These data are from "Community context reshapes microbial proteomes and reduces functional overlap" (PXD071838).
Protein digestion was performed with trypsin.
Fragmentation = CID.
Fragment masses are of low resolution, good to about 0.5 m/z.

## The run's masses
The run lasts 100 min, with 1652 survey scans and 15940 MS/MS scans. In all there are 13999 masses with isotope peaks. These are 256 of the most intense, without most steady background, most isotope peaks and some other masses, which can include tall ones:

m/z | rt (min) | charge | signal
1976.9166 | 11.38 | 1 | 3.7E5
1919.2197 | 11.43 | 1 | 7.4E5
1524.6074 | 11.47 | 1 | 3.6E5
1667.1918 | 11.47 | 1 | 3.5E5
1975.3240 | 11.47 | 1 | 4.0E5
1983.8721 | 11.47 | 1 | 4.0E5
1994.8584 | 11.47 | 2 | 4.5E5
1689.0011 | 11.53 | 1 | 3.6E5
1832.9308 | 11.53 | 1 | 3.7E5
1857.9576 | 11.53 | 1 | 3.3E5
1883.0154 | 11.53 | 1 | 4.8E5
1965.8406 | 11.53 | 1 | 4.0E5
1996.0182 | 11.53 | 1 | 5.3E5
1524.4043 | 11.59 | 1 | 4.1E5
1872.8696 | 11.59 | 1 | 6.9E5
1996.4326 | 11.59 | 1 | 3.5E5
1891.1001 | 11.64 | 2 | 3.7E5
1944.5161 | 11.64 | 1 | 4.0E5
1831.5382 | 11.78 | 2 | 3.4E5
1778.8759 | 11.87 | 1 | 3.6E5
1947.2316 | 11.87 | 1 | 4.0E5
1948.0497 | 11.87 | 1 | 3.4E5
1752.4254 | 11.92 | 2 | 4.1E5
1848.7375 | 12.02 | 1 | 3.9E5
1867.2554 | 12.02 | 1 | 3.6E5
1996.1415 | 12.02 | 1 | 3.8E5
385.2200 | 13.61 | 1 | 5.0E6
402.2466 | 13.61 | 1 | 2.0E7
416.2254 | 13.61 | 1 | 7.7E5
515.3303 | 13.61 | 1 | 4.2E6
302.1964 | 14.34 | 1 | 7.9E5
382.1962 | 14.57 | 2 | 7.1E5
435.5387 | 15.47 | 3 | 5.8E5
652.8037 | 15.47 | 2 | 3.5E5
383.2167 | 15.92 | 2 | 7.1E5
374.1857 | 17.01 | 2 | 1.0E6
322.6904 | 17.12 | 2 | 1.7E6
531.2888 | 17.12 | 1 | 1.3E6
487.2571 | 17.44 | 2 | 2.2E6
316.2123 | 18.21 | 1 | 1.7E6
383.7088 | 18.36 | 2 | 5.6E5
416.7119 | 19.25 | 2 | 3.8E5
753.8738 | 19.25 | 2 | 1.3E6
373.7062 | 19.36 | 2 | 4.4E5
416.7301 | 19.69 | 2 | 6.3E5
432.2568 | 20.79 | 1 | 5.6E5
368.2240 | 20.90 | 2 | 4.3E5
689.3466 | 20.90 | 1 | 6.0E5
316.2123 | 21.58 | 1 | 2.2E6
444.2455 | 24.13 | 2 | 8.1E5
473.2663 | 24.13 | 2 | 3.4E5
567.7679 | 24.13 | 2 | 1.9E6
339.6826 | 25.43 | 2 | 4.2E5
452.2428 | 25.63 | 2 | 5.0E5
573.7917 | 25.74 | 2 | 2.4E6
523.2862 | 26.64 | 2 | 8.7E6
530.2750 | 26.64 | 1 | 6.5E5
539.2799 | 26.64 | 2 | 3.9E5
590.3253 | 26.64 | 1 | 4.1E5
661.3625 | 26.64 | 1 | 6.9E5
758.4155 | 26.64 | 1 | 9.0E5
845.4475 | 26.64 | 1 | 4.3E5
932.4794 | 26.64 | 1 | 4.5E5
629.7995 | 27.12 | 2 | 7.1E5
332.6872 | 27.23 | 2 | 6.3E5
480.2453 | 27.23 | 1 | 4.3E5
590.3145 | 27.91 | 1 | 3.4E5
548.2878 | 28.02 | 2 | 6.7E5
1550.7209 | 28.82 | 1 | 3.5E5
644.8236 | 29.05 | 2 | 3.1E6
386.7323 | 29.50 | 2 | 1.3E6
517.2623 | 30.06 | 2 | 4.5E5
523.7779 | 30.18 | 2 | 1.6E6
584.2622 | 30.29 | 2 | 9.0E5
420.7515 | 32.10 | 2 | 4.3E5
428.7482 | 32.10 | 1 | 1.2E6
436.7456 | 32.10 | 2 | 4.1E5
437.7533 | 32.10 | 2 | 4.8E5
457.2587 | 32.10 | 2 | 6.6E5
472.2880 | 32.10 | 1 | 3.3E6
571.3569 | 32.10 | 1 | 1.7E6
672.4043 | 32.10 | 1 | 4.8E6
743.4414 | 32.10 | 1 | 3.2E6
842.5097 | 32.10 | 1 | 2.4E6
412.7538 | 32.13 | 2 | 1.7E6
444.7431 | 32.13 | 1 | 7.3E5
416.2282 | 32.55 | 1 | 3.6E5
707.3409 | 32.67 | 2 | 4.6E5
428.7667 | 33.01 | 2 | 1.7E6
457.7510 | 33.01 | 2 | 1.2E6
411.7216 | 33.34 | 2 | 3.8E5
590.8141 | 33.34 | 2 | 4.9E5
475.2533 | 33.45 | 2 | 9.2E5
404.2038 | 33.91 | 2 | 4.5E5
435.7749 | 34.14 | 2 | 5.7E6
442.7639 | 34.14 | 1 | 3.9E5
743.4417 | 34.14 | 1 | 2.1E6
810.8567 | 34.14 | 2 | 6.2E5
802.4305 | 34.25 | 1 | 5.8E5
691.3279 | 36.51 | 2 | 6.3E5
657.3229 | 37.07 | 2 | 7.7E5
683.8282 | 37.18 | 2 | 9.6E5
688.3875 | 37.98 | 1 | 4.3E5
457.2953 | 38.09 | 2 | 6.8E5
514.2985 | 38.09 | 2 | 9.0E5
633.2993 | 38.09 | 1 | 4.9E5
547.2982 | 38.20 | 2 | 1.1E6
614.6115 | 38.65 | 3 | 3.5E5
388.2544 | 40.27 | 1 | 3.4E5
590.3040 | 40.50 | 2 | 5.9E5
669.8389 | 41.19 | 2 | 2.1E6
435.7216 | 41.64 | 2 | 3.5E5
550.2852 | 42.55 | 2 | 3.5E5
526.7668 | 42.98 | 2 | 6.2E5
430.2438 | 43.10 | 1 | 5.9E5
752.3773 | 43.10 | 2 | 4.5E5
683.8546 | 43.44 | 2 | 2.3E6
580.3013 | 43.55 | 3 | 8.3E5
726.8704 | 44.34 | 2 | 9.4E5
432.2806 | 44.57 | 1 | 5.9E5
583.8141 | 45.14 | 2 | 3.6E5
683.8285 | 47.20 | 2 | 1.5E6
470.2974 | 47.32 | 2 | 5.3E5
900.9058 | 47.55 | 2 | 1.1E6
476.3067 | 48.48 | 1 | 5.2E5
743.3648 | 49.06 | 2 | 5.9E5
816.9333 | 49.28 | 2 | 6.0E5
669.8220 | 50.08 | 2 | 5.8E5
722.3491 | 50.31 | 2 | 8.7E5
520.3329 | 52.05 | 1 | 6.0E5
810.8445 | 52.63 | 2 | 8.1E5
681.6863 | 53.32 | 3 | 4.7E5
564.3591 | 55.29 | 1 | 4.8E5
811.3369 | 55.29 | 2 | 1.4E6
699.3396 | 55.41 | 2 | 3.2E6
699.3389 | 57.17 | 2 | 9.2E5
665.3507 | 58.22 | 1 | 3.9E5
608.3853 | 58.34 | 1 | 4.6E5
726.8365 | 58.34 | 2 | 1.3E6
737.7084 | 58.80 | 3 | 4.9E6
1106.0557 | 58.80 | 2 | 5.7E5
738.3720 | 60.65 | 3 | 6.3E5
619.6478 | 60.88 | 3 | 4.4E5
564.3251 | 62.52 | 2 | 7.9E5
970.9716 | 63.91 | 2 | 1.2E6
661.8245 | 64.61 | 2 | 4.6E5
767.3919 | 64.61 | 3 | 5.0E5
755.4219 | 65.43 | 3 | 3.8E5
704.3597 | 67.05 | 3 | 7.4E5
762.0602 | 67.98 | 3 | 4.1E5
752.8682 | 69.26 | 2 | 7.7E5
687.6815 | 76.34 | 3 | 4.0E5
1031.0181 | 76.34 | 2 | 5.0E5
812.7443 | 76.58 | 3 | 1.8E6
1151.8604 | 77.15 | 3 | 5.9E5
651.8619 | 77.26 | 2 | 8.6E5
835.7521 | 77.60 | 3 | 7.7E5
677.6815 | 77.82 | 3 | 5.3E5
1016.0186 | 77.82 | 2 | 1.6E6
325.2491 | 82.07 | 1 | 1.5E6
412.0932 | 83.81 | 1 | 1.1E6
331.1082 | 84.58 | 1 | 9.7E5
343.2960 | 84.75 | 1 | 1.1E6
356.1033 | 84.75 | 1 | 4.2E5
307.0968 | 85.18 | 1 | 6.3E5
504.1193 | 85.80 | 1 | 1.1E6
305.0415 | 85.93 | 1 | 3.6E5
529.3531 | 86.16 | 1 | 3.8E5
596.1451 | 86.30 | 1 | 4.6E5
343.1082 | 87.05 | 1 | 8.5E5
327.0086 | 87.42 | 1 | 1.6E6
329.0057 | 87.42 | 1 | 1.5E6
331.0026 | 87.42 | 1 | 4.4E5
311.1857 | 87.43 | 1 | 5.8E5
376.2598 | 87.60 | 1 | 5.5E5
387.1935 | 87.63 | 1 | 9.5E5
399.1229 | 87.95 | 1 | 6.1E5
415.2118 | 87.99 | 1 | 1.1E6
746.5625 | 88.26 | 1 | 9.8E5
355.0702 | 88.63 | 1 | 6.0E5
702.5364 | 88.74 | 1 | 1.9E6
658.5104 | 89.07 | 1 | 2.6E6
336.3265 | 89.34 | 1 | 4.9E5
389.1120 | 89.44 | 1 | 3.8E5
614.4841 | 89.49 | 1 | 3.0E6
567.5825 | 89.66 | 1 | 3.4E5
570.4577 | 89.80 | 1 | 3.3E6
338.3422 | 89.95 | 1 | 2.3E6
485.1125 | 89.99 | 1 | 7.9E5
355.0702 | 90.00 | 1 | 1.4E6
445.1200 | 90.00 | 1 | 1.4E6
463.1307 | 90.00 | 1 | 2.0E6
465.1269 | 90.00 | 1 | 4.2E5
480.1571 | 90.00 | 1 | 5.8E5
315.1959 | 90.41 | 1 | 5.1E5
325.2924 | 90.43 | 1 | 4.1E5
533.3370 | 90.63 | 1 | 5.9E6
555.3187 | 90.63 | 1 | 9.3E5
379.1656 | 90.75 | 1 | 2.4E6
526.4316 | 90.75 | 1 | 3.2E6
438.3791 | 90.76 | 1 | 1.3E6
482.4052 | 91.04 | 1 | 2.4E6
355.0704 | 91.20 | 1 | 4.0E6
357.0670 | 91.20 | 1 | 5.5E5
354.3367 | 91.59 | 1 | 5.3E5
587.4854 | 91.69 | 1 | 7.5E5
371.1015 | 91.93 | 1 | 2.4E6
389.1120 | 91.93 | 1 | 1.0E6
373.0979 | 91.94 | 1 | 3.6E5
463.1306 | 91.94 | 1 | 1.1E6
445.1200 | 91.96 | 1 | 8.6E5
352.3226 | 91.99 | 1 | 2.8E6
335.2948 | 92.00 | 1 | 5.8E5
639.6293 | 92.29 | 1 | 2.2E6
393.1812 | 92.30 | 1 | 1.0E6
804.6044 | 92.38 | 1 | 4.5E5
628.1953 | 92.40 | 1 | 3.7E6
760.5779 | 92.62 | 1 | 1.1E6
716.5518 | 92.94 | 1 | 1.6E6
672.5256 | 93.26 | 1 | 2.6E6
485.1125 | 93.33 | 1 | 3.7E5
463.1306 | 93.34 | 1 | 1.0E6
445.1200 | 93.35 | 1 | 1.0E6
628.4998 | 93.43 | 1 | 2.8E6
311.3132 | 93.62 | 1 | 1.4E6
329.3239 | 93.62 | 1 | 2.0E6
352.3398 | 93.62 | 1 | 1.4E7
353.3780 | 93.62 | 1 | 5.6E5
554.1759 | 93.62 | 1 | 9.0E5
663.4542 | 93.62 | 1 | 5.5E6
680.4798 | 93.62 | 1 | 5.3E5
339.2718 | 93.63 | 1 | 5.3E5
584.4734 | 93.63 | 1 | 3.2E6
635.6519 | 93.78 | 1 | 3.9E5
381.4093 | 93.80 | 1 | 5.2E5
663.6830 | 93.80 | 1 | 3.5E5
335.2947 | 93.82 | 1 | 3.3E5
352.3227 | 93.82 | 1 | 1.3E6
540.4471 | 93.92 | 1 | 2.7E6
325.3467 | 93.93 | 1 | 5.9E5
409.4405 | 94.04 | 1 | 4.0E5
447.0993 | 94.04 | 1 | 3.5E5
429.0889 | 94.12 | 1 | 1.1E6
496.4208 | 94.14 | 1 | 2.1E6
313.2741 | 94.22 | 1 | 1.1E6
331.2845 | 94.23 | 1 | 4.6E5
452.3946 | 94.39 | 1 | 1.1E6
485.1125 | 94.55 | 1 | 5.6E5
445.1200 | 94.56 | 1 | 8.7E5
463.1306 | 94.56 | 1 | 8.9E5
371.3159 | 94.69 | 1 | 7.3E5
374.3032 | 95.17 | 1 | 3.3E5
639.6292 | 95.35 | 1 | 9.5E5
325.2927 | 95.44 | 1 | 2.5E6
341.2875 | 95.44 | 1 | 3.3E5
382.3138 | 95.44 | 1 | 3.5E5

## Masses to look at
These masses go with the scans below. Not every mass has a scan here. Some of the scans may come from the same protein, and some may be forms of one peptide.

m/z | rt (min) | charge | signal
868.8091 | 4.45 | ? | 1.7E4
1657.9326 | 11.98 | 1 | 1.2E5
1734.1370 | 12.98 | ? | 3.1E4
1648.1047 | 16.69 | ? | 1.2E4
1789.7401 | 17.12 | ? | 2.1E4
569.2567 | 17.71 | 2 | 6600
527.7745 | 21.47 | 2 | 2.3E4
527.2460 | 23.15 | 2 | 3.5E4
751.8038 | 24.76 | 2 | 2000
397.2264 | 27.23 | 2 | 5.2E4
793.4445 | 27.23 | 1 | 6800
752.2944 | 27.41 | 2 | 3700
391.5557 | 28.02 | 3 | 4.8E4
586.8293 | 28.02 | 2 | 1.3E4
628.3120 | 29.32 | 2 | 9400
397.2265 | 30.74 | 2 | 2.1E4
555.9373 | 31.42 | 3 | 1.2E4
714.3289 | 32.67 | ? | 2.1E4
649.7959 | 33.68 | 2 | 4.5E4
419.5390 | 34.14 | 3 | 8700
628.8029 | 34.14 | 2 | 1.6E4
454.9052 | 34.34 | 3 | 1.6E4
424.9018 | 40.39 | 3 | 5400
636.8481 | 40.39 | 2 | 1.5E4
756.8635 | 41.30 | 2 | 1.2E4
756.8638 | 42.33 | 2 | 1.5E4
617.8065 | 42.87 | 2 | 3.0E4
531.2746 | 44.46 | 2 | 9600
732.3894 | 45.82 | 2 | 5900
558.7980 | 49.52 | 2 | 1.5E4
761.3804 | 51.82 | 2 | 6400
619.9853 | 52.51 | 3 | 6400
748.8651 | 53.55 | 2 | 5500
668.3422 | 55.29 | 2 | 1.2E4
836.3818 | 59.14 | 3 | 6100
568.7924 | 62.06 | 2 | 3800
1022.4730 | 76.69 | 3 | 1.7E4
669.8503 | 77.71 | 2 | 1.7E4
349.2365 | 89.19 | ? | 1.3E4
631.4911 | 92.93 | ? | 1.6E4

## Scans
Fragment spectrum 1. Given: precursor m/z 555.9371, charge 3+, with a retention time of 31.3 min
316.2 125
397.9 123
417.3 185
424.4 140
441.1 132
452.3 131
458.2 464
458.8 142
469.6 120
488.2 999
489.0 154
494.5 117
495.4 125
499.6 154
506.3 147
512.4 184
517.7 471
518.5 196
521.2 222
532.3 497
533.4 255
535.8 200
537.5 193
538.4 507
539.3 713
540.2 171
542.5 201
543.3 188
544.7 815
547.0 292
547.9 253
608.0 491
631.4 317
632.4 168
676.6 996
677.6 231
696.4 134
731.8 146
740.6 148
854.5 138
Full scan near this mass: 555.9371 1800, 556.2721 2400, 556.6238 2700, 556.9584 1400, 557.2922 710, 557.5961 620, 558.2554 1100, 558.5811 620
Suggested sequence: DAQHLYGSYVDNKR
Assignment confidence: firm, 99%
Source protein: DUF4132 domain-containing protein (SAMN02745229_02635, A0A1M5ZTS7, Butyrivibrio fibrisolvens)
Explained peaks: 397.9 y6++, 417.3 y3, 452.3 b4, 532.3 y4, 608.0 y10++, 631.4 y5, 632.4 y5 iso1, 676.6 y11++, 740.6 y12++

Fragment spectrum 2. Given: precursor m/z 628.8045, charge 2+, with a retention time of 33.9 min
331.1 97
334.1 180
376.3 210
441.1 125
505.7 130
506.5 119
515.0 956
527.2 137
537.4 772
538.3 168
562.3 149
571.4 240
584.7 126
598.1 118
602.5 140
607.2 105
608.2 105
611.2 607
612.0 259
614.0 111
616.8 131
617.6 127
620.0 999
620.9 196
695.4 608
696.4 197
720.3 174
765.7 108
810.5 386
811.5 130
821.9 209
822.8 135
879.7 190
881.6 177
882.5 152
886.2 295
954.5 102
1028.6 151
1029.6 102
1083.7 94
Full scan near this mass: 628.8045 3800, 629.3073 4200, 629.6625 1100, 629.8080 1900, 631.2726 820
Suggested sequence: DIFAN(deam)GTPHQR
Assignment confidence: firm, 99%
Source protein: DUF4132 domain-containing protein (SAMN02745229_02635, A0A1M5ZTS7, Butyrivibrio fibrisolvens)
Explained peaks: 376.3 b3, 515.0 y9++, 537.4 y4, 538.3 y4 iso1, 562.3 b5, 571.4 y10++, 620.0 precursor-H2O++, 695.4 y6, 696.4 y6 iso1, 720.3 b7, 810.5 y7, 811.5 y7 iso1, 881.6 y8, 954.5 b9, 1028.6 y9, 1029.6 y9 iso1

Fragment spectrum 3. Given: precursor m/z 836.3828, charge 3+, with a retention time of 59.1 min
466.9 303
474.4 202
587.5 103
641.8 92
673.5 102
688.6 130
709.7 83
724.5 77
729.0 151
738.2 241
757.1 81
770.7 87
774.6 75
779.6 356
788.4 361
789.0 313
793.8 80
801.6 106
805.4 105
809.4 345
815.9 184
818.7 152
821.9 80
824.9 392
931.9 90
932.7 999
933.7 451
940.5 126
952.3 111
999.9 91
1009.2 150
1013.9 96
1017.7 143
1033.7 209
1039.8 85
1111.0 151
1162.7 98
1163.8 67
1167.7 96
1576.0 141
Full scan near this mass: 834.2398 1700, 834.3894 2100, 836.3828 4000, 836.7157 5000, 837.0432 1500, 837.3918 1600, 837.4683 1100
Suggested sequence: SKTM(ox)FEEAM(ox)EEETPFTIGELR
Assignment confidence: good, 90%
Source protein: DUF4132 domain-containing protein (SAMN02745229_02635, A0A1M5ZTS7, Butyrivibrio fibrisolvens)
Explained peaks: 466.9 y8++, 474.4 y4, 587.5 y5, 673.5 b11++, 688.6 y6, 729.0 b12-H2O++, 738.2 b12++, 779.6 b13-H2O++, 788.4 b13++, 932.7 y8, 933.7 y8 iso1, 940.5 b8, 952.3 b16-H2O++, 1013.9 y17-H2O++, 1017.7 b17++, 1033.7 y9, 1162.7 y10, 1163.8 y10 iso1

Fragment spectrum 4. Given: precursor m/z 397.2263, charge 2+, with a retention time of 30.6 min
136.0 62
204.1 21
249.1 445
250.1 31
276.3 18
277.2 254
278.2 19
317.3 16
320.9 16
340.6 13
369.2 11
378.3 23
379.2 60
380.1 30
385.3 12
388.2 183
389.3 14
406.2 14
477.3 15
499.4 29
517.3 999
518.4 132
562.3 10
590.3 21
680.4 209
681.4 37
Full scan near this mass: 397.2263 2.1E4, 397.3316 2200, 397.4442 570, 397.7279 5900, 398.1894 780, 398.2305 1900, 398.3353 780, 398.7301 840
Suggested sequence: LYEALGK
Assignment confidence: firm, 99%
Source protein: DUF4132 domain-containing protein (SAMN02745229_02635, A0A1M5ZTS7, Butyrivibrio fibrisolvens)
Explained peaks: 136.0 imm(Y), 204.1 y2, 249.1 a2, 277.2 b2, 317.3 y3, 378.3 a3, 388.2 y4 or b3-H2O, 406.2 b3, 499.4 y5-H2O, 517.3 y5, 518.4 y5 iso1, 590.3 b5, 680.4 y6, 681.4 y6 iso1

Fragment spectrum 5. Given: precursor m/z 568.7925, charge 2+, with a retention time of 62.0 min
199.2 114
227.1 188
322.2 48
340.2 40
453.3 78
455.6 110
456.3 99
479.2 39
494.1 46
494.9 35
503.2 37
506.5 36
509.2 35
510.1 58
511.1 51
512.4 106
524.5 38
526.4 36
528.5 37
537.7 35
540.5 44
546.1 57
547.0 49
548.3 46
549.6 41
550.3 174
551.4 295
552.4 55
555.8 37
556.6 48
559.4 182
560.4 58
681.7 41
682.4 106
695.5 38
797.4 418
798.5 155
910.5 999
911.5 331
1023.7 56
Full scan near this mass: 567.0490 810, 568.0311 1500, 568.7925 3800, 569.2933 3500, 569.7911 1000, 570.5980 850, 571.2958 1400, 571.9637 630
Suggested sequence: ILIDNDMFR
Assignment confidence: firm, 99%
Source protein: DUF4132 domain-containing protein (SAMN02745229_02635, A0A1M5ZTS7, Butyrivibrio fibrisolvens)
Explained peaks: 199.2 a2, 227.1 b2, 340.2 b3, 453.3 y3, 455.6 b4 or y7++, 512.4 y8++, 550.3 y4-H2O, 551.4 b5-H2O, 682.4 y5, 797.4 y6, 910.5 y7, 911.5 y7 iso1, 1023.7 y8

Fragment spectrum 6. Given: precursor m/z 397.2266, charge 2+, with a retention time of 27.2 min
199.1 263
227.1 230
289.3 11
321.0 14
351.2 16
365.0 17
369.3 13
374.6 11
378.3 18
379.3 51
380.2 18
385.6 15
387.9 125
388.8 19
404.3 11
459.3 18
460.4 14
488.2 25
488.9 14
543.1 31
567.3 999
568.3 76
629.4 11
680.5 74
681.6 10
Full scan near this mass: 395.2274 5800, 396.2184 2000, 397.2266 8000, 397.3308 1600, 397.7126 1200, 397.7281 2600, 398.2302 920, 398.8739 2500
Suggested sequence: IIYDAAK
Assignment confidence: firm, 99%
Source protein: DUF4132 domain-containing protein (SAMN02745229_02635, A0A1M5ZTS7, Butyrivibrio fibrisolvens)
Explained peaks: 199.1 a2, 227.1 b2, 387.9 precursor-H2O++, 488.2 b4-NH3, 567.3 y5, 568.3 y5 iso1, 680.5 y6, 681.6 y6 iso1

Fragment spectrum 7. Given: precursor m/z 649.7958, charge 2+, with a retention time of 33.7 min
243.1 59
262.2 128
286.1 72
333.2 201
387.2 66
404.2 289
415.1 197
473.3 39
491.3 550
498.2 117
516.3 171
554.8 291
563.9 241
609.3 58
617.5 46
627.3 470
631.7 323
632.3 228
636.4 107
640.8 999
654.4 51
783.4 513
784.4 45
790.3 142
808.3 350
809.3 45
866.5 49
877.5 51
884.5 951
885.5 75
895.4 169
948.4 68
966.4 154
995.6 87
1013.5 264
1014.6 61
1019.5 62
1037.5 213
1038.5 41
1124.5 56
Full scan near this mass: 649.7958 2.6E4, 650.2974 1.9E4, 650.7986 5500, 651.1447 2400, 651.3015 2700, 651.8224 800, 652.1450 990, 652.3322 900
Suggested sequence: GDIETEYSAASR
Assignment confidence: firm, 99%
Source protein: DUF4132 domain-containing protein (SAMN02745229_02635, A0A1M5ZTS7, Butyrivibrio fibrisolvens)
Explained peaks: 262.2 y2, 286.1 b3, 333.2 y3, 404.2 y4, 415.1 b4, 473.3 y5-H2O, 491.3 y5, 498.2 b5-H2O, 516.3 b5, 554.8 y10-H2O++, 563.9 y10++, 627.3 b6-H2O, 636.4 y6-H2O, 640.8 precursor-H2O++, 654.4 y6, 783.4 y7, 784.4 y7 iso1, 790.3 b7-H2O, 808.3 b7, 809.3 b7 iso1, 866.5 y8-H2O, 877.5 b8-H2O, 884.5 y8, 885.5 y8 iso1, 895.4 b8, 948.4 b9-H2O, 966.4 b9, 1013.5 y9, 1014.6 y9 iso1, 1019.5 b10-H2O, 1037.5 b10, 1038.5 b10 iso1, 1124.5 b11

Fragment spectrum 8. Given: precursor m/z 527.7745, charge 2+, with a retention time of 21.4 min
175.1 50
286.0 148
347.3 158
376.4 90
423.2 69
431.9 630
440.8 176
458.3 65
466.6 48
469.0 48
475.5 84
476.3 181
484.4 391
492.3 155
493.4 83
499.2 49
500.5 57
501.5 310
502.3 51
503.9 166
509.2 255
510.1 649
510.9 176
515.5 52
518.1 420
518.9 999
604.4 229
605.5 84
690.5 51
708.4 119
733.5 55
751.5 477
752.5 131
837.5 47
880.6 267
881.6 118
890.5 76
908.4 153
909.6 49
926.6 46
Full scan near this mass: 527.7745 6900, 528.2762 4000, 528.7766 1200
Suggested sequence: SSEFKESLK
Assignment confidence: firm, 99%
Source protein: DUF4132 domain-containing protein (SAMN02745229_02635, A0A1M5ZTS7, Butyrivibrio fibrisolvens)
Explained peaks: 175.1 b2, 286.0 b3-H2O, 347.3 y3, 376.4 y6++, 423.2 a4, 431.9 y7-H2O++, 440.8 y7++, 458.3 y4-H2O, 475.5 y8-H2O++, 476.3 y4, 484.4 y8++, 518.9 precursor-H2O++, 604.4 y5, 605.5 y5 iso1, 690.5 b6-H2O, 708.4 b6, 733.5 y6-H2O, 751.5 y6, 752.5 y6 iso1, 880.6 y7, 881.6 y7 iso1, 890.5 b8-H2O, 908.4 b8, 909.6 b8 iso1

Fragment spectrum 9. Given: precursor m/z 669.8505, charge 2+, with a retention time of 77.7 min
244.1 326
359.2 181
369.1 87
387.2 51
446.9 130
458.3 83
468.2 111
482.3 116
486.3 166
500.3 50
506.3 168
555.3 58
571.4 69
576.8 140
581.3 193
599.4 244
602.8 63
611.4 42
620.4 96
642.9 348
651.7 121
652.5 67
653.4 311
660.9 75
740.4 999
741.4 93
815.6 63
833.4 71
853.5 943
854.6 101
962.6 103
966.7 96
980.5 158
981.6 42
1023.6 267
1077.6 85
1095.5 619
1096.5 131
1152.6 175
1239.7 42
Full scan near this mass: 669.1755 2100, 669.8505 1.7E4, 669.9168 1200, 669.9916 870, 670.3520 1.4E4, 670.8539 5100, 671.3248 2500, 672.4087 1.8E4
Suggested sequence: VSEGLLSFFDPK
Assignment confidence: firm, 99%
Source protein: DUF4132 domain-containing protein (SAMN02745229_02635, A0A1M5ZTS7, Butyrivibrio fibrisolvens)
Explained peaks: 244.1 y2, 359.2 y3, 458.3 a5, 468.2 b5-H2O, 486.3 b5, 506.3 y4, 571.4 a6, 576.8 y10++, 581.3 b6-H2O, 599.4 b6, 611.4 y11-H2O++, 620.4 y11++, 653.4 y5, 660.9 precursor-H2O++, 740.4 y6, 741.4 y6 iso1, 815.6 b8-H2O, 833.4 b8, 853.5 y7, 854.6 y7 iso1, 962.6 b9-H2O, 966.7 y8, 980.5 b9, 981.6 b9 iso1, 1023.6 y9, 1077.6 b10-H2O, 1095.5 b10, 1096.5 b10 iso1, 1152.6 y10, 1239.7 y11

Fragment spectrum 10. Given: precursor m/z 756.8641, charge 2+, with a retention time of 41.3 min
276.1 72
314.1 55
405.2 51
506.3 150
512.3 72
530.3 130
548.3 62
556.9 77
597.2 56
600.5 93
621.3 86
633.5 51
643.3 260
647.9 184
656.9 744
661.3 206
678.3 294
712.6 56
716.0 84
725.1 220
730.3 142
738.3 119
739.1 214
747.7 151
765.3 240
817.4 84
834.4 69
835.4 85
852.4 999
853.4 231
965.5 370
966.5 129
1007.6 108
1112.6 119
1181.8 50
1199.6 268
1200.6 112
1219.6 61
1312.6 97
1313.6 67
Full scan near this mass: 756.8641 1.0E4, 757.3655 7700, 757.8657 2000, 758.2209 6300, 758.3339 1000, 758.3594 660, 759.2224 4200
Suggested sequence: TVLSM(ox)ISSGDTETR
Assignment confidence: firm, 99%
Source protein: DUF4132 domain-containing protein (SAMN02745229_02635, A0A1M5ZTS7, Butyrivibrio fibrisolvens)
Explained peaks: 276.1 y2, 314.1 b3, 405.2 y3, 506.3 y4, 530.3 b5-H2O, 548.3 b5, 556.9 y10++, 600.5 y11++, 621.3 y5, 633.5 a6, 643.3 b6-H2O, 647.9 y12-H2O++, 656.9 y12++, 661.3 b6, 678.3 y6, 730.3 b7-H2O, 747.7 precursor-H2O++, 765.3 y7, 817.4 b8-H2O, 834.4 y8-H2O, 835.4 b8, 852.4 y8, 853.4 y8 iso1, 965.5 y9, 966.5 y9 iso1, 1007.6 b10, 1112.6 y10, 1199.6 y11, 1200.6 y11 iso1, 1219.6 b12-H2O, 1312.6 y12, 1313.6 y12 iso1

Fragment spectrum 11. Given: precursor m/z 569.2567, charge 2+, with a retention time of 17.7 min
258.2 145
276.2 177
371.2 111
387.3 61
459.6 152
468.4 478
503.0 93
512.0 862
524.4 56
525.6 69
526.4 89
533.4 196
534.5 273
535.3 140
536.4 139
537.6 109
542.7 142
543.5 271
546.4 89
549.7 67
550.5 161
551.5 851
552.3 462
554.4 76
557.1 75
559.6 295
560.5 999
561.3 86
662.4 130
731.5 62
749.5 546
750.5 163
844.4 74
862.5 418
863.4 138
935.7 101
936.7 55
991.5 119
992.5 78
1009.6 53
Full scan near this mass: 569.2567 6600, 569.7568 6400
Suggested sequence: DSWSEKEEK
Assignment confidence: firm, 99%
Source protein: DUF4132 domain-containing protein (SAMN02745229_02635, A0A1M5ZTS7, Butyrivibrio fibrisolvens)
Explained peaks: 258.2 y2-H2O or y4-H2O++, 276.2 y2, 371.2 b3-H2O, 387.3 y3-H2O, 468.4 y7++, 503.0 y8-H2O++, 512.0 y8++, 533.4 y4, 560.5 precursor-H2O++, 662.4 y5, 731.5 y6-H2O, 749.5 y6, 750.5 y6 iso1, 844.4 b7-H2O, 862.5 b7, 863.4 b7 iso1, 991.5 b8, 992.5 b8 iso1

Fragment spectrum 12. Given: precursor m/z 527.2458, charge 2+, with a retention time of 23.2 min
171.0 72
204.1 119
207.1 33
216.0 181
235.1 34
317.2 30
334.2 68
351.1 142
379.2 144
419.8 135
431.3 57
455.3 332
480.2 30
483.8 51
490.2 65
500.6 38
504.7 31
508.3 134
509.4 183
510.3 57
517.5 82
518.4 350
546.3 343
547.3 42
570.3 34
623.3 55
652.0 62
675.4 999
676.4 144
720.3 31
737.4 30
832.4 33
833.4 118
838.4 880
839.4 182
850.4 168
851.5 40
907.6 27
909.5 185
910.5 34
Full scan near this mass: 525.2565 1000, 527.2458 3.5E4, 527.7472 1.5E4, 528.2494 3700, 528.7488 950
Suggested sequence: SGAYEDNIGK
Assignment confidence: firm, 99%
Source protein: DUF4132 domain-containing protein (SAMN02745229_02635, A0A1M5ZTS7, Butyrivibrio fibrisolvens)
Explained peaks: 204.1 y2, 216.0 b3, 317.2 y3, 351.1 a4, 379.2 b4, 419.8 y7++, 431.3 y4, 455.3 y8++, 480.2 a5, 483.8 y9++, 490.2 b5-H2O, 508.3 b5, 518.4 precursor-H2O++, 546.3 y5, 547.3 y5 iso1, 623.3 b6, 675.4 y6, 676.4 y6 iso1, 720.3 b7-NH3, 737.4 b7, 832.4 b8-H2O, 833.4 b8-NH3, 838.4 y7, 839.4 y7 iso1, 850.4 b8, 851.5 b8 iso1, 907.6 b9, 909.5 y8, 910.5 y8 iso1

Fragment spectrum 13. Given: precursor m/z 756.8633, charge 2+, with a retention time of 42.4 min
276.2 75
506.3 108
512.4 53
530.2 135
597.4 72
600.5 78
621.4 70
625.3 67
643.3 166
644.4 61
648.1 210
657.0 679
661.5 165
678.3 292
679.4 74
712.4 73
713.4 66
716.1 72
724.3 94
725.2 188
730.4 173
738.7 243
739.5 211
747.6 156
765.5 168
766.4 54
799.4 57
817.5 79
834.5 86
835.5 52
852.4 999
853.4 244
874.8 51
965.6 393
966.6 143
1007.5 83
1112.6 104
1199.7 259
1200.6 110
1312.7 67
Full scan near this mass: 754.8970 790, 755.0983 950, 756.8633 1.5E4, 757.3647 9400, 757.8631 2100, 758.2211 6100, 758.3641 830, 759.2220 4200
Same precursor as scan 10. The peaks in common include that scan's y7, y8, y9, y10, y11, y11++, y12 and y12++.
Suggested sequence: TVLSM(ox)ISSGDTETR
Assignment confidence: firm, 99%
Source protein: DUF4132 domain-containing protein (SAMN02745229_02635, A0A1M5ZTS7, Butyrivibrio fibrisolvens)
Explained peaks: 276.2 y2, 506.3 y4, 530.2 b5-H2O, 600.5 y11++, 621.4 y5, 643.3 b6-H2O, 648.1 y12-H2O++, 657.0 y12++, 661.5 b6, 678.3 y6, 679.4 y6 iso1, 730.4 b7-H2O, 765.5 y7, 766.4 y7 iso1, 817.5 b8-H2O, 834.5 y8-H2O, 852.4 y8, 853.4 y8 iso1, 965.6 y9, 966.6 y9 iso1, 1007.5 b10, 1112.6 y10, 1199.7 y11, 1200.6 y11 iso1, 1312.7 y12

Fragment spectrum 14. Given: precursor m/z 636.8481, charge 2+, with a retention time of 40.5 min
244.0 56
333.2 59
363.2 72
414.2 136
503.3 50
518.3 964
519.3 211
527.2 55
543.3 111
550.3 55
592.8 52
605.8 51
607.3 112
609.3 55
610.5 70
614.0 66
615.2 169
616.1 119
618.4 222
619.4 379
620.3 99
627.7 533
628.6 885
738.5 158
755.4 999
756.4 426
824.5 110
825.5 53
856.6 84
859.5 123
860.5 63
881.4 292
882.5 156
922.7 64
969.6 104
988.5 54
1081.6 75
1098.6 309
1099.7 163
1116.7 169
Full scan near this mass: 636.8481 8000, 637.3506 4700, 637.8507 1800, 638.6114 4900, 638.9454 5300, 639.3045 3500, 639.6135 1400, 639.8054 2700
Suggested sequence: RQELLDTIER
Assignment confidence: firm, 99%
Source protein: DUF4132 domain-containing protein (SAMN02745229_02635, A0A1M5ZTS7, Butyrivibrio fibrisolvens)
Explained peaks: 414.2 b3, 518.3 y4, 519.3 y4 iso1, 627.7 precursor-H2O++, 738.5 b6-NH3, 755.4 b6, 756.4 b6 iso1, 856.6 b7, 859.5 y7, 860.5 y7 iso1, 969.6 b8, 988.5 y8, 1081.6 b9-NH3, 1098.6 b9, 1099.7 b9 iso1, 1116.7 y9

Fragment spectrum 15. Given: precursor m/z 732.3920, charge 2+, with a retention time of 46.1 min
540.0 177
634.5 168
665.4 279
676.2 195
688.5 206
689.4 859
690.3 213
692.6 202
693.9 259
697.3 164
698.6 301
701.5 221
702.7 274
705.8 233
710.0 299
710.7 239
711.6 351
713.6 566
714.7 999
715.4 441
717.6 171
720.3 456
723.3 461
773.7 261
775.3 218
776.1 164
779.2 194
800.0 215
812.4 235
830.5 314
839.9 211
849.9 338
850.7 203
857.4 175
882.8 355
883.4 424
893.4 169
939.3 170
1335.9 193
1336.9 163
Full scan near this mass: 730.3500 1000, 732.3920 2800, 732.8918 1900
Suggested sequence: KNDYILELQEAK
Assignment confidence: good, 90%
Source protein: DUF4132 domain-containing protein (SAMN02745229_02635, A0A1M5ZTS7, Butyrivibrio fibrisolvens)
Explained peaks: 634.5 b5, 723.3 precursor-H2O++, 812.4 y7-H2O, 830.5 y7, 1335.9 y11, 1336.9 y11 iso1

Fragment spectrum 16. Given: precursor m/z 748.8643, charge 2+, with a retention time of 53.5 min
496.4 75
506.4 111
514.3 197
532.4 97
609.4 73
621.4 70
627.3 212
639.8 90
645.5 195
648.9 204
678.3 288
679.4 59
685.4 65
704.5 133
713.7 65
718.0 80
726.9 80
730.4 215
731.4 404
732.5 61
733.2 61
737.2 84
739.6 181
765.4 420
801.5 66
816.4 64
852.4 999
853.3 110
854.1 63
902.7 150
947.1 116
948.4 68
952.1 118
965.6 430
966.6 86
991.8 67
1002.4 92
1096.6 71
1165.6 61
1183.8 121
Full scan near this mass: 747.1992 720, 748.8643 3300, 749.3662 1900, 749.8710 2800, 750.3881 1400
Compared with scan 13, the neutral mass is about 16.00 Da lighter. Recurring here: that scan's y4, y5, y6, y7, y8 and y9. Moved by the same mass, divided by the ion's charge: scan 13's b6 to 645.5, y10 to 1096.6, y11 to 1183.8, y12++ to 648.9.
Suggested sequence: TVLSMISSGDTETR
Assignment confidence: firm, 99%
Source protein: DUF4132 domain-containing protein (SAMN02745229_02635, A0A1M5ZTS7, Butyrivibrio fibrisolvens)
Explained peaks: 506.4 y4, 514.3 b5-H2O, 532.4 b5, 621.4 y5, 645.5 b6, 648.9 y12++, 678.3 y6, 679.4 y6 iso1, 704.5 a7, 732.5 b7, 765.4 y7, 801.5 b8-H2O, 852.4 y8, 853.3 y8 iso1, 965.6 y9, 966.6 y9 iso1, 1096.6 y10, 1165.6 y11-H2O, 1183.8 y11

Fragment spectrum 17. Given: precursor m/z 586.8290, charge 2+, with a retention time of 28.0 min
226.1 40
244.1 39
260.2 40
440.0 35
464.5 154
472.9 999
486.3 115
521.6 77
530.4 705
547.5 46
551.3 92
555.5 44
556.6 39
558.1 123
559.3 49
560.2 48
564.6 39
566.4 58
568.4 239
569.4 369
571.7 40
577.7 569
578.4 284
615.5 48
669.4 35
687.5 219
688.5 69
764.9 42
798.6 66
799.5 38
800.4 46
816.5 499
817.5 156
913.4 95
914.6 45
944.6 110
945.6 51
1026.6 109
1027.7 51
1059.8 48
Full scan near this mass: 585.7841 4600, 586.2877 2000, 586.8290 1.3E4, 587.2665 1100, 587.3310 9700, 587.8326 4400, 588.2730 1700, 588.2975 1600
Suggested sequence: IDKEENALLK
Assignment confidence: firm, 99%
Source protein: DUF4132 domain-containing protein (SAMN02745229_02635, A0A1M5ZTS7, Butyrivibrio fibrisolvens)
Explained peaks: 260.2 y2, 472.9 y8++, 486.3 b4, 530.4 y9++, 577.7 precursor-H2O++, 669.4 y6-H2O, 687.5 y6, 688.5 y6 iso1, 798.6 y7-H2O, 800.4 b7, 816.5 y7, 817.5 y7 iso1, 913.4 b8, 914.6 b8 iso1, 944.6 y8, 945.6 y8 iso1, 1026.6 b9, 1027.7 b9 iso1

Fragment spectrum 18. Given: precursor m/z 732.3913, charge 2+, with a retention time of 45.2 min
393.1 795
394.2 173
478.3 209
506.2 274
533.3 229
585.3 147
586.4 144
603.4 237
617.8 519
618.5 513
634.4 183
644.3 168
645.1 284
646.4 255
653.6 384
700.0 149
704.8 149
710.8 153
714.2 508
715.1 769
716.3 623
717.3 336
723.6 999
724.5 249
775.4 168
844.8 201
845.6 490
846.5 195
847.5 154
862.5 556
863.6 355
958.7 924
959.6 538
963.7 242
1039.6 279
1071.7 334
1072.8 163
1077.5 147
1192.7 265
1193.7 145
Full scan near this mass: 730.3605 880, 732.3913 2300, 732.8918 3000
Suggested sequence: NDYILELQEAKK
Assignment confidence: firm, 99%
Source protein: DUF4132 domain-containing protein (SAMN02745229_02635, A0A1M5ZTS7, Butyrivibrio fibrisolvens)
Explained peaks: 393.1 b3, 394.2 b3 iso1, 478.3 a4, 506.2 b4, 585.3 y5-H2O, 603.4 y5, 617.8 y10++, 723.6 precursor-H2O++, 845.6 y7, 846.5 y7 iso1, 958.7 y8, 959.6 y8 iso1, 1071.7 y9, 1072.8 y9 iso1

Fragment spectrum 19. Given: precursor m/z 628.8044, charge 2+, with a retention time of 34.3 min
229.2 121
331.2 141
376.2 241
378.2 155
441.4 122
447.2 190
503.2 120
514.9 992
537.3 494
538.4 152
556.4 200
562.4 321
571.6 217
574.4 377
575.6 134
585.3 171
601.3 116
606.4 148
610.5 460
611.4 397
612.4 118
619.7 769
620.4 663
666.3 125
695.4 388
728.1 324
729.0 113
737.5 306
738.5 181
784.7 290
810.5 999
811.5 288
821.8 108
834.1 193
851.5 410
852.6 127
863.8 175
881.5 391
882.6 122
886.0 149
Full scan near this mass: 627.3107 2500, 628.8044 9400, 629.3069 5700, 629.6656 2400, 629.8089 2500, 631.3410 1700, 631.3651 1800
Same precursor as scan 2 and at about the same time. Recurring here: scan 2's b3, y4, y6, y7, y8, y9++ and y10++.
Suggested sequence: DIFAN(deam)GTPHQR
Assignment confidence: firm, 99%
Source protein: DUF4132 domain-containing protein (SAMN02745229_02635, A0A1M5ZTS7, Butyrivibrio fibrisolvens)
Explained peaks: 229.2 b2, 376.2 b3, 441.4 y8++, 447.2 b4, 514.9 y9++, 537.3 y4, 538.4 y4 iso1, 562.4 b5 or y10-H2O++, 571.6 y10++, 601.3 b6-H2O, 619.7 precursor-H2O++, 695.4 y6, 810.5 y7, 811.5 y7 iso1, 881.5 y8, 882.6 y8 iso1

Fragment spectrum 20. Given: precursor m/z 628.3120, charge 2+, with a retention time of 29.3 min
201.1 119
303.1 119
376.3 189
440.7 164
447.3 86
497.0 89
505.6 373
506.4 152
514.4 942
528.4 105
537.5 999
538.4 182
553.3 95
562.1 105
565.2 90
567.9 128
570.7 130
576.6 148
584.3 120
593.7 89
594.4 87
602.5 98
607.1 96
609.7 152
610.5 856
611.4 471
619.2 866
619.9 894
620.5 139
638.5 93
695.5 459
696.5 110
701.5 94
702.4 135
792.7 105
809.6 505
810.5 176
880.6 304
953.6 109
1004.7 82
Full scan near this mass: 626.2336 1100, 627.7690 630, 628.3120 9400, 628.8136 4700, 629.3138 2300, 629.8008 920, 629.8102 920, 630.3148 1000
Against scan 19, this peptide measures about 0.98 Da lighter. The peaks in common include scan 19's b3, b4, y4, y6 and y9++.
Suggested sequence: DIFANGTPHQR
Assignment confidence: firm, 99%
Source protein: DUF4132 domain-containing protein (SAMN02745229_02635, A0A1M5ZTS7, Butyrivibrio fibrisolvens)
Explained peaks: 201.1 a2, 376.3 b3, 447.3 b4, 505.6 y9-H2O++, 514.4 y9++, 537.5 y4, 538.4 y4 iso1, 562.1 y10-H2O++, 619.2 precursor-H2O++, 638.5 y5, 695.5 y6, 696.5 y6 iso1, 701.5 b7-H2O, 702.4 b7-NH3, 809.6 y7, 810.5 y7 iso1, 880.6 y8, 953.6 b9

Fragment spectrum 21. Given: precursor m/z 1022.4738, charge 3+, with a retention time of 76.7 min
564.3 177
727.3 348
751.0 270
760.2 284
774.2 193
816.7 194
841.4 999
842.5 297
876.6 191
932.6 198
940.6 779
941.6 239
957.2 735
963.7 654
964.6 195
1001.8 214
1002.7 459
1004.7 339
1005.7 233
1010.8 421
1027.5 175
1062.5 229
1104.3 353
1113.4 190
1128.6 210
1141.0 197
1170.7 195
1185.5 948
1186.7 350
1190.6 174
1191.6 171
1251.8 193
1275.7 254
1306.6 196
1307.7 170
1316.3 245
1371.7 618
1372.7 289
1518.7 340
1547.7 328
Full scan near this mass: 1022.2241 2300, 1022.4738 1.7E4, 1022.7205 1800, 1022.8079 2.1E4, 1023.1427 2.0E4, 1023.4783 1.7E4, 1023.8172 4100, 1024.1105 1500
Suggested sequence: GNKELEDYLEDQIFGEGTSVNYEM(ox)IR
Assignment confidence: firm, 99%
Source protein: DUF4132 domain-containing protein (SAMN02745229_02635, A0A1M5ZTS7, Butyrivibrio fibrisolvens)
Explained peaks: 564.3 y4, 727.3 y5, 751.0 y13-H2O++, 760.2 y13++, 774.2 b13++, 816.7 y14++, 841.4 y6, 842.5 y6 iso1, 876.6 b15++, 940.6 y7, 941.6 y7 iso1, 1002.7 y17++, 1027.5 y8, 1062.5 b9, 1113.4 b20++, 1128.6 y9, 1141.0 y19++, 1185.5 y10, 1186.7 y10 iso1, 1251.8 b22++, 1306.6 b11, 1307.7 b11 iso1, 1316.3 b23++, 1371.7 y12, 1372.7 y12 iso1, 1518.7 y13, 1547.7 b13

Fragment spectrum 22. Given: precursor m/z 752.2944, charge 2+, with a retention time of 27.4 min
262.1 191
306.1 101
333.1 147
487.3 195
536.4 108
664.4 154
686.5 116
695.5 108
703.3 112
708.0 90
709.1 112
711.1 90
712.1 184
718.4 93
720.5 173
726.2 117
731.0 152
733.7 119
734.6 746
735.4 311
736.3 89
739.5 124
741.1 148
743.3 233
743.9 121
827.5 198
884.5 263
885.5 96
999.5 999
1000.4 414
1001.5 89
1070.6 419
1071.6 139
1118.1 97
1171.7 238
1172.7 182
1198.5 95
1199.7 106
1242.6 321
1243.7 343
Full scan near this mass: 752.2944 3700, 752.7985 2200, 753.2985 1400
Suggested sequence: NM(ox)ATAN(deam)GYQDDMR
Assignment confidence: firm, 98%
Source protein: DUF4132 domain-containing protein (SAMN02745229_02635, A0A1M5ZTS7, Butyrivibrio fibrisolvens)
Explained peaks: 262.1 b2, 306.1 y2, 333.1 b3, 487.3 b5-H2O, 536.4 y4, 664.4 y5, 686.5 y12-H2O++, 695.5 y12++, 743.3 precursor-H2O++, 827.5 y6, 884.5 y7, 885.5 y7 iso1, 999.5 y8, 1000.4 y8 iso1, 1070.6 y9, 1071.6 y9 iso1, 1171.7 y10, 1172.7 y10 iso1, 1198.5 b11, 1242.6 y11

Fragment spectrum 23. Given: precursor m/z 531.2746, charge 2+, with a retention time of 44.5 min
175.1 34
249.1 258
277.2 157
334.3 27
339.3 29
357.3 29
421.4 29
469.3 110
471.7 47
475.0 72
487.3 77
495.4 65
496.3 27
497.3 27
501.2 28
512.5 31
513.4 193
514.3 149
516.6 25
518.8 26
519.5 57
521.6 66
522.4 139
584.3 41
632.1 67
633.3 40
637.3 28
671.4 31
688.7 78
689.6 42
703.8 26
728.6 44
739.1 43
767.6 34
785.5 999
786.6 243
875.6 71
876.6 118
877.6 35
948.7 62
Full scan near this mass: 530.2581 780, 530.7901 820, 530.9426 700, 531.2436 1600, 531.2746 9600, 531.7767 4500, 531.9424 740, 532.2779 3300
Suggested sequence: LYGGSYFVR
Assignment confidence: firm, 99%
Source protein: DUF4132 domain-containing protein (SAMN02745229_02635, A0A1M5ZTS7, Butyrivibrio fibrisolvens)
Explained peaks: 175.1 y1, 249.1 a2, 277.2 b2, 334.3 b3, 421.4 y3, 475.0 y8++, 522.4 precursor-H2O++, 584.3 y4, 671.4 y5, 728.6 y6, 767.6 y7-H2O, 785.5 y7, 786.6 y7 iso1, 948.7 y8

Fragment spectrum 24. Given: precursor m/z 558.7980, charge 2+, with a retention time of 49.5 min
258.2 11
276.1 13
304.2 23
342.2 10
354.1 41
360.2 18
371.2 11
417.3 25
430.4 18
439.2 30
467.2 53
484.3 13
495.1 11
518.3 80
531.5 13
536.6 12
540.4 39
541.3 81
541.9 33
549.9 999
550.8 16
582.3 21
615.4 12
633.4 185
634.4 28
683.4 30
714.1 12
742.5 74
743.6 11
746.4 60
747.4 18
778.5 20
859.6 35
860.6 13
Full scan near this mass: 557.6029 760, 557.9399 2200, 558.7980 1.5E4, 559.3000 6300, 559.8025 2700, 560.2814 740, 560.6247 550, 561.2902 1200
Suggested sequence: QELLDTIER
Assignment confidence: firm, 99%
Source protein: DUF4132 domain-containing protein (SAMN02745229_02635, A0A1M5ZTS7, Butyrivibrio fibrisolvens)
Explained peaks: 304.2 y2, 354.1 b3-NH3, 417.3 y3, 484.3 b4, 518.3 y4, 549.9 precursor-H2O++, 582.3 b5-NH3, 633.4 y5, 634.4 y5 iso1, 683.4 b6-NH3, 746.4 y6, 747.4 y6 iso1, 859.6 y7, 860.6 y7 iso1

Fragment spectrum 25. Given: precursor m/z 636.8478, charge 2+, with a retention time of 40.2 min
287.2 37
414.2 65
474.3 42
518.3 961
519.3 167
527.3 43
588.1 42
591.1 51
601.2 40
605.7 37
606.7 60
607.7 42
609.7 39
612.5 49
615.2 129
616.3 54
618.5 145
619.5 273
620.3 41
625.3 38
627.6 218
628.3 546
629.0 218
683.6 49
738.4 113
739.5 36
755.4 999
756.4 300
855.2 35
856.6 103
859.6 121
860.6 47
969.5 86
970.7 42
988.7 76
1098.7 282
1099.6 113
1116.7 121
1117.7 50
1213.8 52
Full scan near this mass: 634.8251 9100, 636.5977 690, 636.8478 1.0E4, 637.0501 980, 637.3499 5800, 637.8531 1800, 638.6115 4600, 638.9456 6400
The same precursor as scan 14 and at about the same time. The peaks in common include that scan's b6, b7, b8, b9, y4, y7, y8 and y9.
Suggested sequence: RQELLDTIER
Assignment confidence: firm, 99%
Source protein: DUF4132 domain-containing protein (SAMN02745229_02635, A0A1M5ZTS7, Butyrivibrio fibrisolvens)
Explained peaks: 287.2 y2-NH3, 414.2 b3, 518.3 y4, 519.3 y4 iso1, 527.3 b4, 612.5 a5, 628.3 precursor-H2O++, 738.4 b6-NH3, 739.5 b6-NH3 iso1, 755.4 b6, 756.4 b6 iso1, 856.6 b7, 859.6 y7, 860.6 y7 iso1, 969.5 b8, 988.7 y8, 1098.7 b9, 1116.7 y9, 1117.7 y9 iso1

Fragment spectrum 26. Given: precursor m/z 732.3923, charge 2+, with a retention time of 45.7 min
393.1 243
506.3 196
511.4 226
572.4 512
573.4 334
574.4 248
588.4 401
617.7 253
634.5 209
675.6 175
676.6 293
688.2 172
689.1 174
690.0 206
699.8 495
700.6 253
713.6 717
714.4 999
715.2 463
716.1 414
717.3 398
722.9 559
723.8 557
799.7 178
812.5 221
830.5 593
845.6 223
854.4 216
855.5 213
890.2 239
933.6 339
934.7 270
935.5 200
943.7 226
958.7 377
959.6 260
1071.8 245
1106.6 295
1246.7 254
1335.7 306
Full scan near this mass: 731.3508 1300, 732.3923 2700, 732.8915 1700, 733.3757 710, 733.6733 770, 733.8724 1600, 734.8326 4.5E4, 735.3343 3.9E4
The same precursor as scan 15 and at about the same time. The peaks in common include scan 15's b5, y7 and y11.
Suggested sequence: KNDYILELQEAK
Assignment confidence: good, 95%
Source protein: DUF4132 domain-containing protein (SAMN02745229_02635, A0A1M5ZTS7, Butyrivibrio fibrisolvens)
Explained peaks: 588.4 y5, 634.5 b5, 722.9 precursor-H2O++, 812.5 y7-H2O, 830.5 y7, 943.7 y8, 1106.6 y9, 1246.7 b10, 1335.7 y11

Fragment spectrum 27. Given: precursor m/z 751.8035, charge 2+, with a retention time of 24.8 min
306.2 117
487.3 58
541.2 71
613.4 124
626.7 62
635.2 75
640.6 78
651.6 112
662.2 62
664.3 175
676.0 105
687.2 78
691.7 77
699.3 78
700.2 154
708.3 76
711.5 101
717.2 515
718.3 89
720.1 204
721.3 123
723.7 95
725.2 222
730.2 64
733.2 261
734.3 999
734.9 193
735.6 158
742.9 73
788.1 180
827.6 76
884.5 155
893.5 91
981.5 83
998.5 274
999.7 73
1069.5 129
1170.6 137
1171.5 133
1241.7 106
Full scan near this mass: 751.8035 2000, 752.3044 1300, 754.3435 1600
Compared with scan 22, this peptide measures about 0.98 Da lighter. The peaks in common include that scan's y2, y5, y6 and y7.
Suggested sequence: NM(ox)ATANGYQDDMR
Assignment confidence: firm, 99%
Source protein: DUF4132 domain-containing protein (SAMN02745229_02635, A0A1M5ZTS7, Butyrivibrio fibrisolvens)
Explained peaks: 306.2 y2, 487.3 b5-H2O, 664.3 y5, 742.9 precursor-H2O++, 827.6 y6, 884.5 y7, 981.5 y8-NH3, 998.5 y8, 999.7 y8 iso1, 1069.5 y9, 1170.6 y10, 1241.7 y11

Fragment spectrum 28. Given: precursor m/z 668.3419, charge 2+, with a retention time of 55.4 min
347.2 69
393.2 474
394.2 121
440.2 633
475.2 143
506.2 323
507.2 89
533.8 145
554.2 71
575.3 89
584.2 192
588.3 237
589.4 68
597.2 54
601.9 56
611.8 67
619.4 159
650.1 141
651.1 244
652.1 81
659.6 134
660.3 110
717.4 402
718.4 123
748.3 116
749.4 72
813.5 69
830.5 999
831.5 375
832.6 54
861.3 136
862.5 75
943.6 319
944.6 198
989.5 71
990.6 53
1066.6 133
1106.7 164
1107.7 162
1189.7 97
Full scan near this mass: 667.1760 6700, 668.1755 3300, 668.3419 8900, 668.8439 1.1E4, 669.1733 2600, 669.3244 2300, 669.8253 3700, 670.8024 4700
Compared with scan 18, the neutral mass is about 128.10 Da lighter. Recurring here: that scan's b3 and b4. Shifted by that mass: that scan's y5 to 475.2 (y4 here), y7 to 717.4 (y6 here), y8 to 830.5 (y7 here), y9 to 943.6 (y8 here).
Suggested sequence: NDYILELQEAK
Assignment confidence: firm, 99%
Source protein: DUF4132 domain-containing protein (SAMN02745229_02635, A0A1M5ZTS7, Butyrivibrio fibrisolvens)
Explained peaks: 347.2 y3, 393.2 b3, 394.2 b3 iso1, 475.2 y4, 506.2 b4, 507.2 b4 iso1, 588.3 y5, 589.4 y5 iso1, 619.4 b5, 659.6 precursor-H2O++, 660.3 precursor-NH3++, 717.4 y6, 718.4 y6 iso1, 748.3 b6, 749.4 b6 iso1, 813.5 y7-NH3, 830.5 y7, 831.5 y7 iso1, 861.3 b7, 862.5 b7 iso1, 943.6 y8, 944.6 y8 iso1, 989.5 b8, 990.6 b8 iso1, 1106.7 y9, 1189.7 b10

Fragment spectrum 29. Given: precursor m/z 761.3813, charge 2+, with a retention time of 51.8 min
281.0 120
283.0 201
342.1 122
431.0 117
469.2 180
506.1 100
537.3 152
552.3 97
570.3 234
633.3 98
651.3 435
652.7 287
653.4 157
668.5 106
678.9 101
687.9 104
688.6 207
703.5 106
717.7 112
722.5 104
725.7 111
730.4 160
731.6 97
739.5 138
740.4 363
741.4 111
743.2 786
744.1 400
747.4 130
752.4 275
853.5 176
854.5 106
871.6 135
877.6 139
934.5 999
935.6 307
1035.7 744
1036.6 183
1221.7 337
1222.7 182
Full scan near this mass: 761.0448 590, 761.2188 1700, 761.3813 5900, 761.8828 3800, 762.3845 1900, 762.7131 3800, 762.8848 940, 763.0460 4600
Suggested sequence: AGATWTGIINTDSSK
Assignment confidence: firm, 99%
Source protein: DUF4132 domain-containing protein (SAMN02745229_02635, A0A1M5ZTS7, Butyrivibrio fibrisolvens)
Explained peaks: 283.0 b4-H2O, 469.2 b5-H2O, 537.3 y5, 570.3 b6-H2O, 633.3 y6-H2O, 651.3 y6, 740.4 b8-H2O, 741.4 b8-H2O iso1, 747.4 y7-NH3, 752.4 precursor-H2O++, 853.5 b9-H2O, 854.5 b9-H2O iso1, 871.6 b9, 877.6 y8, 934.5 y9, 935.6 y9 iso1, 1035.7 y10, 1036.6 y10 iso1, 1221.7 y11, 1222.7 y11 iso1

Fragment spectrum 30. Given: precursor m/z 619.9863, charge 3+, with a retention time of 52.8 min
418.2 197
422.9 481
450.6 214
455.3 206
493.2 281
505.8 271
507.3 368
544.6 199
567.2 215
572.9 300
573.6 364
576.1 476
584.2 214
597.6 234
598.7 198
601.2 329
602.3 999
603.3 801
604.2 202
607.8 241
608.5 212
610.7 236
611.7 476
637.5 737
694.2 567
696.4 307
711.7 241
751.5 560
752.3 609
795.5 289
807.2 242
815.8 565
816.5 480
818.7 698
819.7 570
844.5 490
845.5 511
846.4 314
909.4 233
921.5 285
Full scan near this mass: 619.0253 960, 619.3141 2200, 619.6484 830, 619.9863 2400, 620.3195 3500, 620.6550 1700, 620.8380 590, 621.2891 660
Suggested sequence: QVEDIEVNLELDKEGK
Assignment confidence: good, 90%
Source protein: DUF4132 domain-containing protein (SAMN02745229_02635, A0A1M5ZTS7, Butyrivibrio fibrisolvens)
Explained peaks: 455.3 b8-H2O++ or b4-NH3, 544.6 y14+++, 567.2 b5-H2O, 572.9 y10++, 576.1 y5, 637.5 y11++, 694.2 y12++, 751.5 y13++, 795.5 b7-H2O, 815.8 y14++, 909.4 b8-H2O

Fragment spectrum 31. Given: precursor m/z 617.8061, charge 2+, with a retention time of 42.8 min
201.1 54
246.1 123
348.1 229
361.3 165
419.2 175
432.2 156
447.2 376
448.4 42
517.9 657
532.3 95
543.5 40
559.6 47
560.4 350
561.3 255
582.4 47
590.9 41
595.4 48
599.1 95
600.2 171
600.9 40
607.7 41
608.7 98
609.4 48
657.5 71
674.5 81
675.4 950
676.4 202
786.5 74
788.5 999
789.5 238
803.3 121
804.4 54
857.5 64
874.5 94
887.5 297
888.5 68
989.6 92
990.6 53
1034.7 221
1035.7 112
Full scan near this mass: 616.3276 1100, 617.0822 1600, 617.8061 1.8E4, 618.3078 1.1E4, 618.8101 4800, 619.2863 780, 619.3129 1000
Suggested sequence: AEFVINEADAR
Assignment confidence: firm, 99%
Source protein: DUF4132 domain-containing protein (SAMN02745229_02635, A0A1M5ZTS7, Butyrivibrio fibrisolvens)
Explained peaks: 201.1 b2, 246.1 y2, 348.1 b3, 361.3 y3, 419.2 a4, 432.2 y4, 447.2 b4, 448.4 b4 iso1, 517.9 y9++, 560.4 b5, 561.3 y5, 582.4 y10++, 608.7 precursor-H2O++, 674.5 b6, 675.4 y6, 676.4 y6 iso1, 786.5 b7-NH3, 788.5 y7, 789.5 y7 iso1, 803.3 b7, 804.4 b7 iso1, 857.5 b8-NH3, 874.5 b8, 887.5 y8, 888.5 y8 iso1, 989.6 b9, 990.6 b9 iso1, 1034.7 y9, 1035.7 y9 iso1

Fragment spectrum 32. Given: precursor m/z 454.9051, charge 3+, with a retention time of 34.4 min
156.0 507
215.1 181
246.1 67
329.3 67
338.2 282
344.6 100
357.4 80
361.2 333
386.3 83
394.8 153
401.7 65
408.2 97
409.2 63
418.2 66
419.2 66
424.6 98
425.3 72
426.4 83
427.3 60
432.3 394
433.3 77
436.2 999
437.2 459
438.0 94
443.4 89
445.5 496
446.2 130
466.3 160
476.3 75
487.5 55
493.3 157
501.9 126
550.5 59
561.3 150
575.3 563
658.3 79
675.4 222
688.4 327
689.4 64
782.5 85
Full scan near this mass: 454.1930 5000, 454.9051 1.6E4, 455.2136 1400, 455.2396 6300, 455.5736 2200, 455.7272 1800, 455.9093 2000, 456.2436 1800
Compared with scan 31, the neutral mass is about 128.10 Da heavier. Shared peaks include that scan's y2, y3, y4, y5 and y6. Moved by the same mass: scan 31's b3 to 476.3 (b4 here), b4 to 575.3 (b5 here), b5 to 688.4 (b6 here).
Suggested sequence: KAEFVINEADAR
Assignment confidence: firm, 99%
Source protein: DUF4132 domain-containing protein (SAMN02745229_02635, A0A1M5ZTS7, Butyrivibrio fibrisolvens)
Explained peaks: 246.1 y2, 338.2 y6++, 344.6 b6++, 361.2 y3, 394.8 y7++, 401.7 b7++, 432.3 y4, 433.3 y4 iso1, 466.3 b8++, 476.3 b4, 501.9 b9++, 561.3 y5, 575.3 b5, 658.3 y6-NH3, 675.4 y6, 688.4 b6, 689.4 b6 iso1

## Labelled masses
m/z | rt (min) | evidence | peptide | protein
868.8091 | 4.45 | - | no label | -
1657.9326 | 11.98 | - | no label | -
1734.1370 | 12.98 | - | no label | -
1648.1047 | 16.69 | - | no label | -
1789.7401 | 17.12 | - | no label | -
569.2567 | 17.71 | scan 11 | DSWSEKEEK | DUF4132 domain-containing protein (A0A1M5ZTS7)
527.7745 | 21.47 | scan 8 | SSEFKESLK | DUF4132 domain-containing protein (A0A1M5ZTS7)
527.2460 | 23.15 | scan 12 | SGAYEDNIGK | DUF4132 domain-containing protein (A0A1M5ZTS7)
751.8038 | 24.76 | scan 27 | NM(ox)ATANGYQDDMR | DUF4132 domain-containing protein (A0A1M5ZTS7)
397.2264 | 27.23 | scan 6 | IIYDAAK | DUF4132 domain-containing protein (A0A1M5ZTS7)
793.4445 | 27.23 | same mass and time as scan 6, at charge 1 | IIYDAAK | DUF4132 domain-containing protein (A0A1M5ZTS7)
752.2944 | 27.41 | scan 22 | NM(ox)ATAN(deam)GYQDDMR | DUF4132 domain-containing protein (A0A1M5ZTS7)
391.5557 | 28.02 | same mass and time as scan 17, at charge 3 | IDKEENALLK | DUF4132 domain-containing protein (A0A1M5ZTS7)
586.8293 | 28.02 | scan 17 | IDKEENALLK | DUF4132 domain-containing protein (A0A1M5ZTS7)
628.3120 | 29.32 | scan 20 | DIFANGTPHQR | DUF4132 domain-containing protein (A0A1M5ZTS7)
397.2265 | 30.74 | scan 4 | LYEALGK | DUF4132 domain-containing protein (A0A1M5ZTS7)
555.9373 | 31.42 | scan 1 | DAQHLYGSYVDNKR | DUF4132 domain-containing protein (A0A1M5ZTS7)
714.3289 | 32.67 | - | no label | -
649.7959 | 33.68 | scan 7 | GDIETEYSAASR | DUF4132 domain-containing protein (A0A1M5ZTS7)
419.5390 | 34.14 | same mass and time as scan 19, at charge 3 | DIFAN(deam)GTPHQR | DUF4132 domain-containing protein (A0A1M5ZTS7)
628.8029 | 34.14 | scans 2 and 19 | DIFAN(deam)GTPHQR | DUF4132 domain-containing protein (A0A1M5ZTS7)
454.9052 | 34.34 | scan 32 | KAEFVINEADAR | DUF4132 domain-containing protein (A0A1M5ZTS7)
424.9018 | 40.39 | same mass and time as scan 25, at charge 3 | RQELLDTIER | DUF4132 domain-containing protein (A0A1M5ZTS7)
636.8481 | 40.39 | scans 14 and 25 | RQELLDTIER | DUF4132 domain-containing protein (A0A1M5ZTS7)
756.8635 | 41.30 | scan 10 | TVLSM(ox)ISSGDTETR | DUF4132 domain-containing protein (A0A1M5ZTS7)
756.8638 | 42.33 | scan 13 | TVLSM(ox)ISSGDTETR | DUF4132 domain-containing protein (A0A1M5ZTS7)
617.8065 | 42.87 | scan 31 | AEFVINEADAR | DUF4132 domain-containing protein (A0A1M5ZTS7)
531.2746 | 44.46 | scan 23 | LYGGSYFVR | DUF4132 domain-containing protein (A0A1M5ZTS7)
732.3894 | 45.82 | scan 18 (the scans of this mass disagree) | NDYILELQEAKK | DUF4132 domain-containing protein (A0A1M5ZTS7)
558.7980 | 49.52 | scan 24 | QELLDTIER | DUF4132 domain-containing protein (A0A1M5ZTS7)
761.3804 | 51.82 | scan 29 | AGATWTGIINTDSSK | DUF4132 domain-containing protein (A0A1M5ZTS7)
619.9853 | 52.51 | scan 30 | QVEDIEVNLELDKEGK | DUF4132 domain-containing protein (A0A1M5ZTS7)
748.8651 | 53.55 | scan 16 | TVLSMISSGDTETR | DUF4132 domain-containing protein (A0A1M5ZTS7)
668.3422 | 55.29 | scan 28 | NDYILELQEAK | DUF4132 domain-containing protein (A0A1M5ZTS7)
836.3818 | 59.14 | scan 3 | SKTM(ox)FEEAM(ox)EEETPFTIGELR | DUF4132 domain-containing protein (A0A1M5ZTS7)
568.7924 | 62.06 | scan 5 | ILIDNDMFR | DUF4132 domain-containing protein (A0A1M5ZTS7)
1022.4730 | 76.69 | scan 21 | GNKELEDYLEDQIFGEGTSVNYEM(ox)IR | DUF4132 domain-containing protein (A0A1M5ZTS7)
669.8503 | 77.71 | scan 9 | VSEGLLSFFDPK | DUF4132 domain-containing protein (A0A1M5ZTS7)
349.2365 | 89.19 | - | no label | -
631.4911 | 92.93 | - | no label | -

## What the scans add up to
- Scans 1, 2, 3, 4, 5, 6, 7, 8, 9, 10, 11, 12, 13, 14, 15, 16, 17, 18, 19, 20, 21, 22, 23, 24, 25, 26, 27, 28, 29, 30, 31 and 32: 25 peptides of DUF4132 domain-containing protein (SAMN02745229_02635, A0A1M5ZTS7, Butyrivibrio fibrisolvens). These scans cover residues 14-23, 110-119, 172-197, 207-213, 246-254, 261-275, 330-340, 415-426, 514-527, 571-580, 607-615, 747-760, 871-879, 1040-1051, 1056-1064, 1208-1214, 1303-1315, 1324-1351, 1372-1384 and 1393-1413 of its 1716 residues.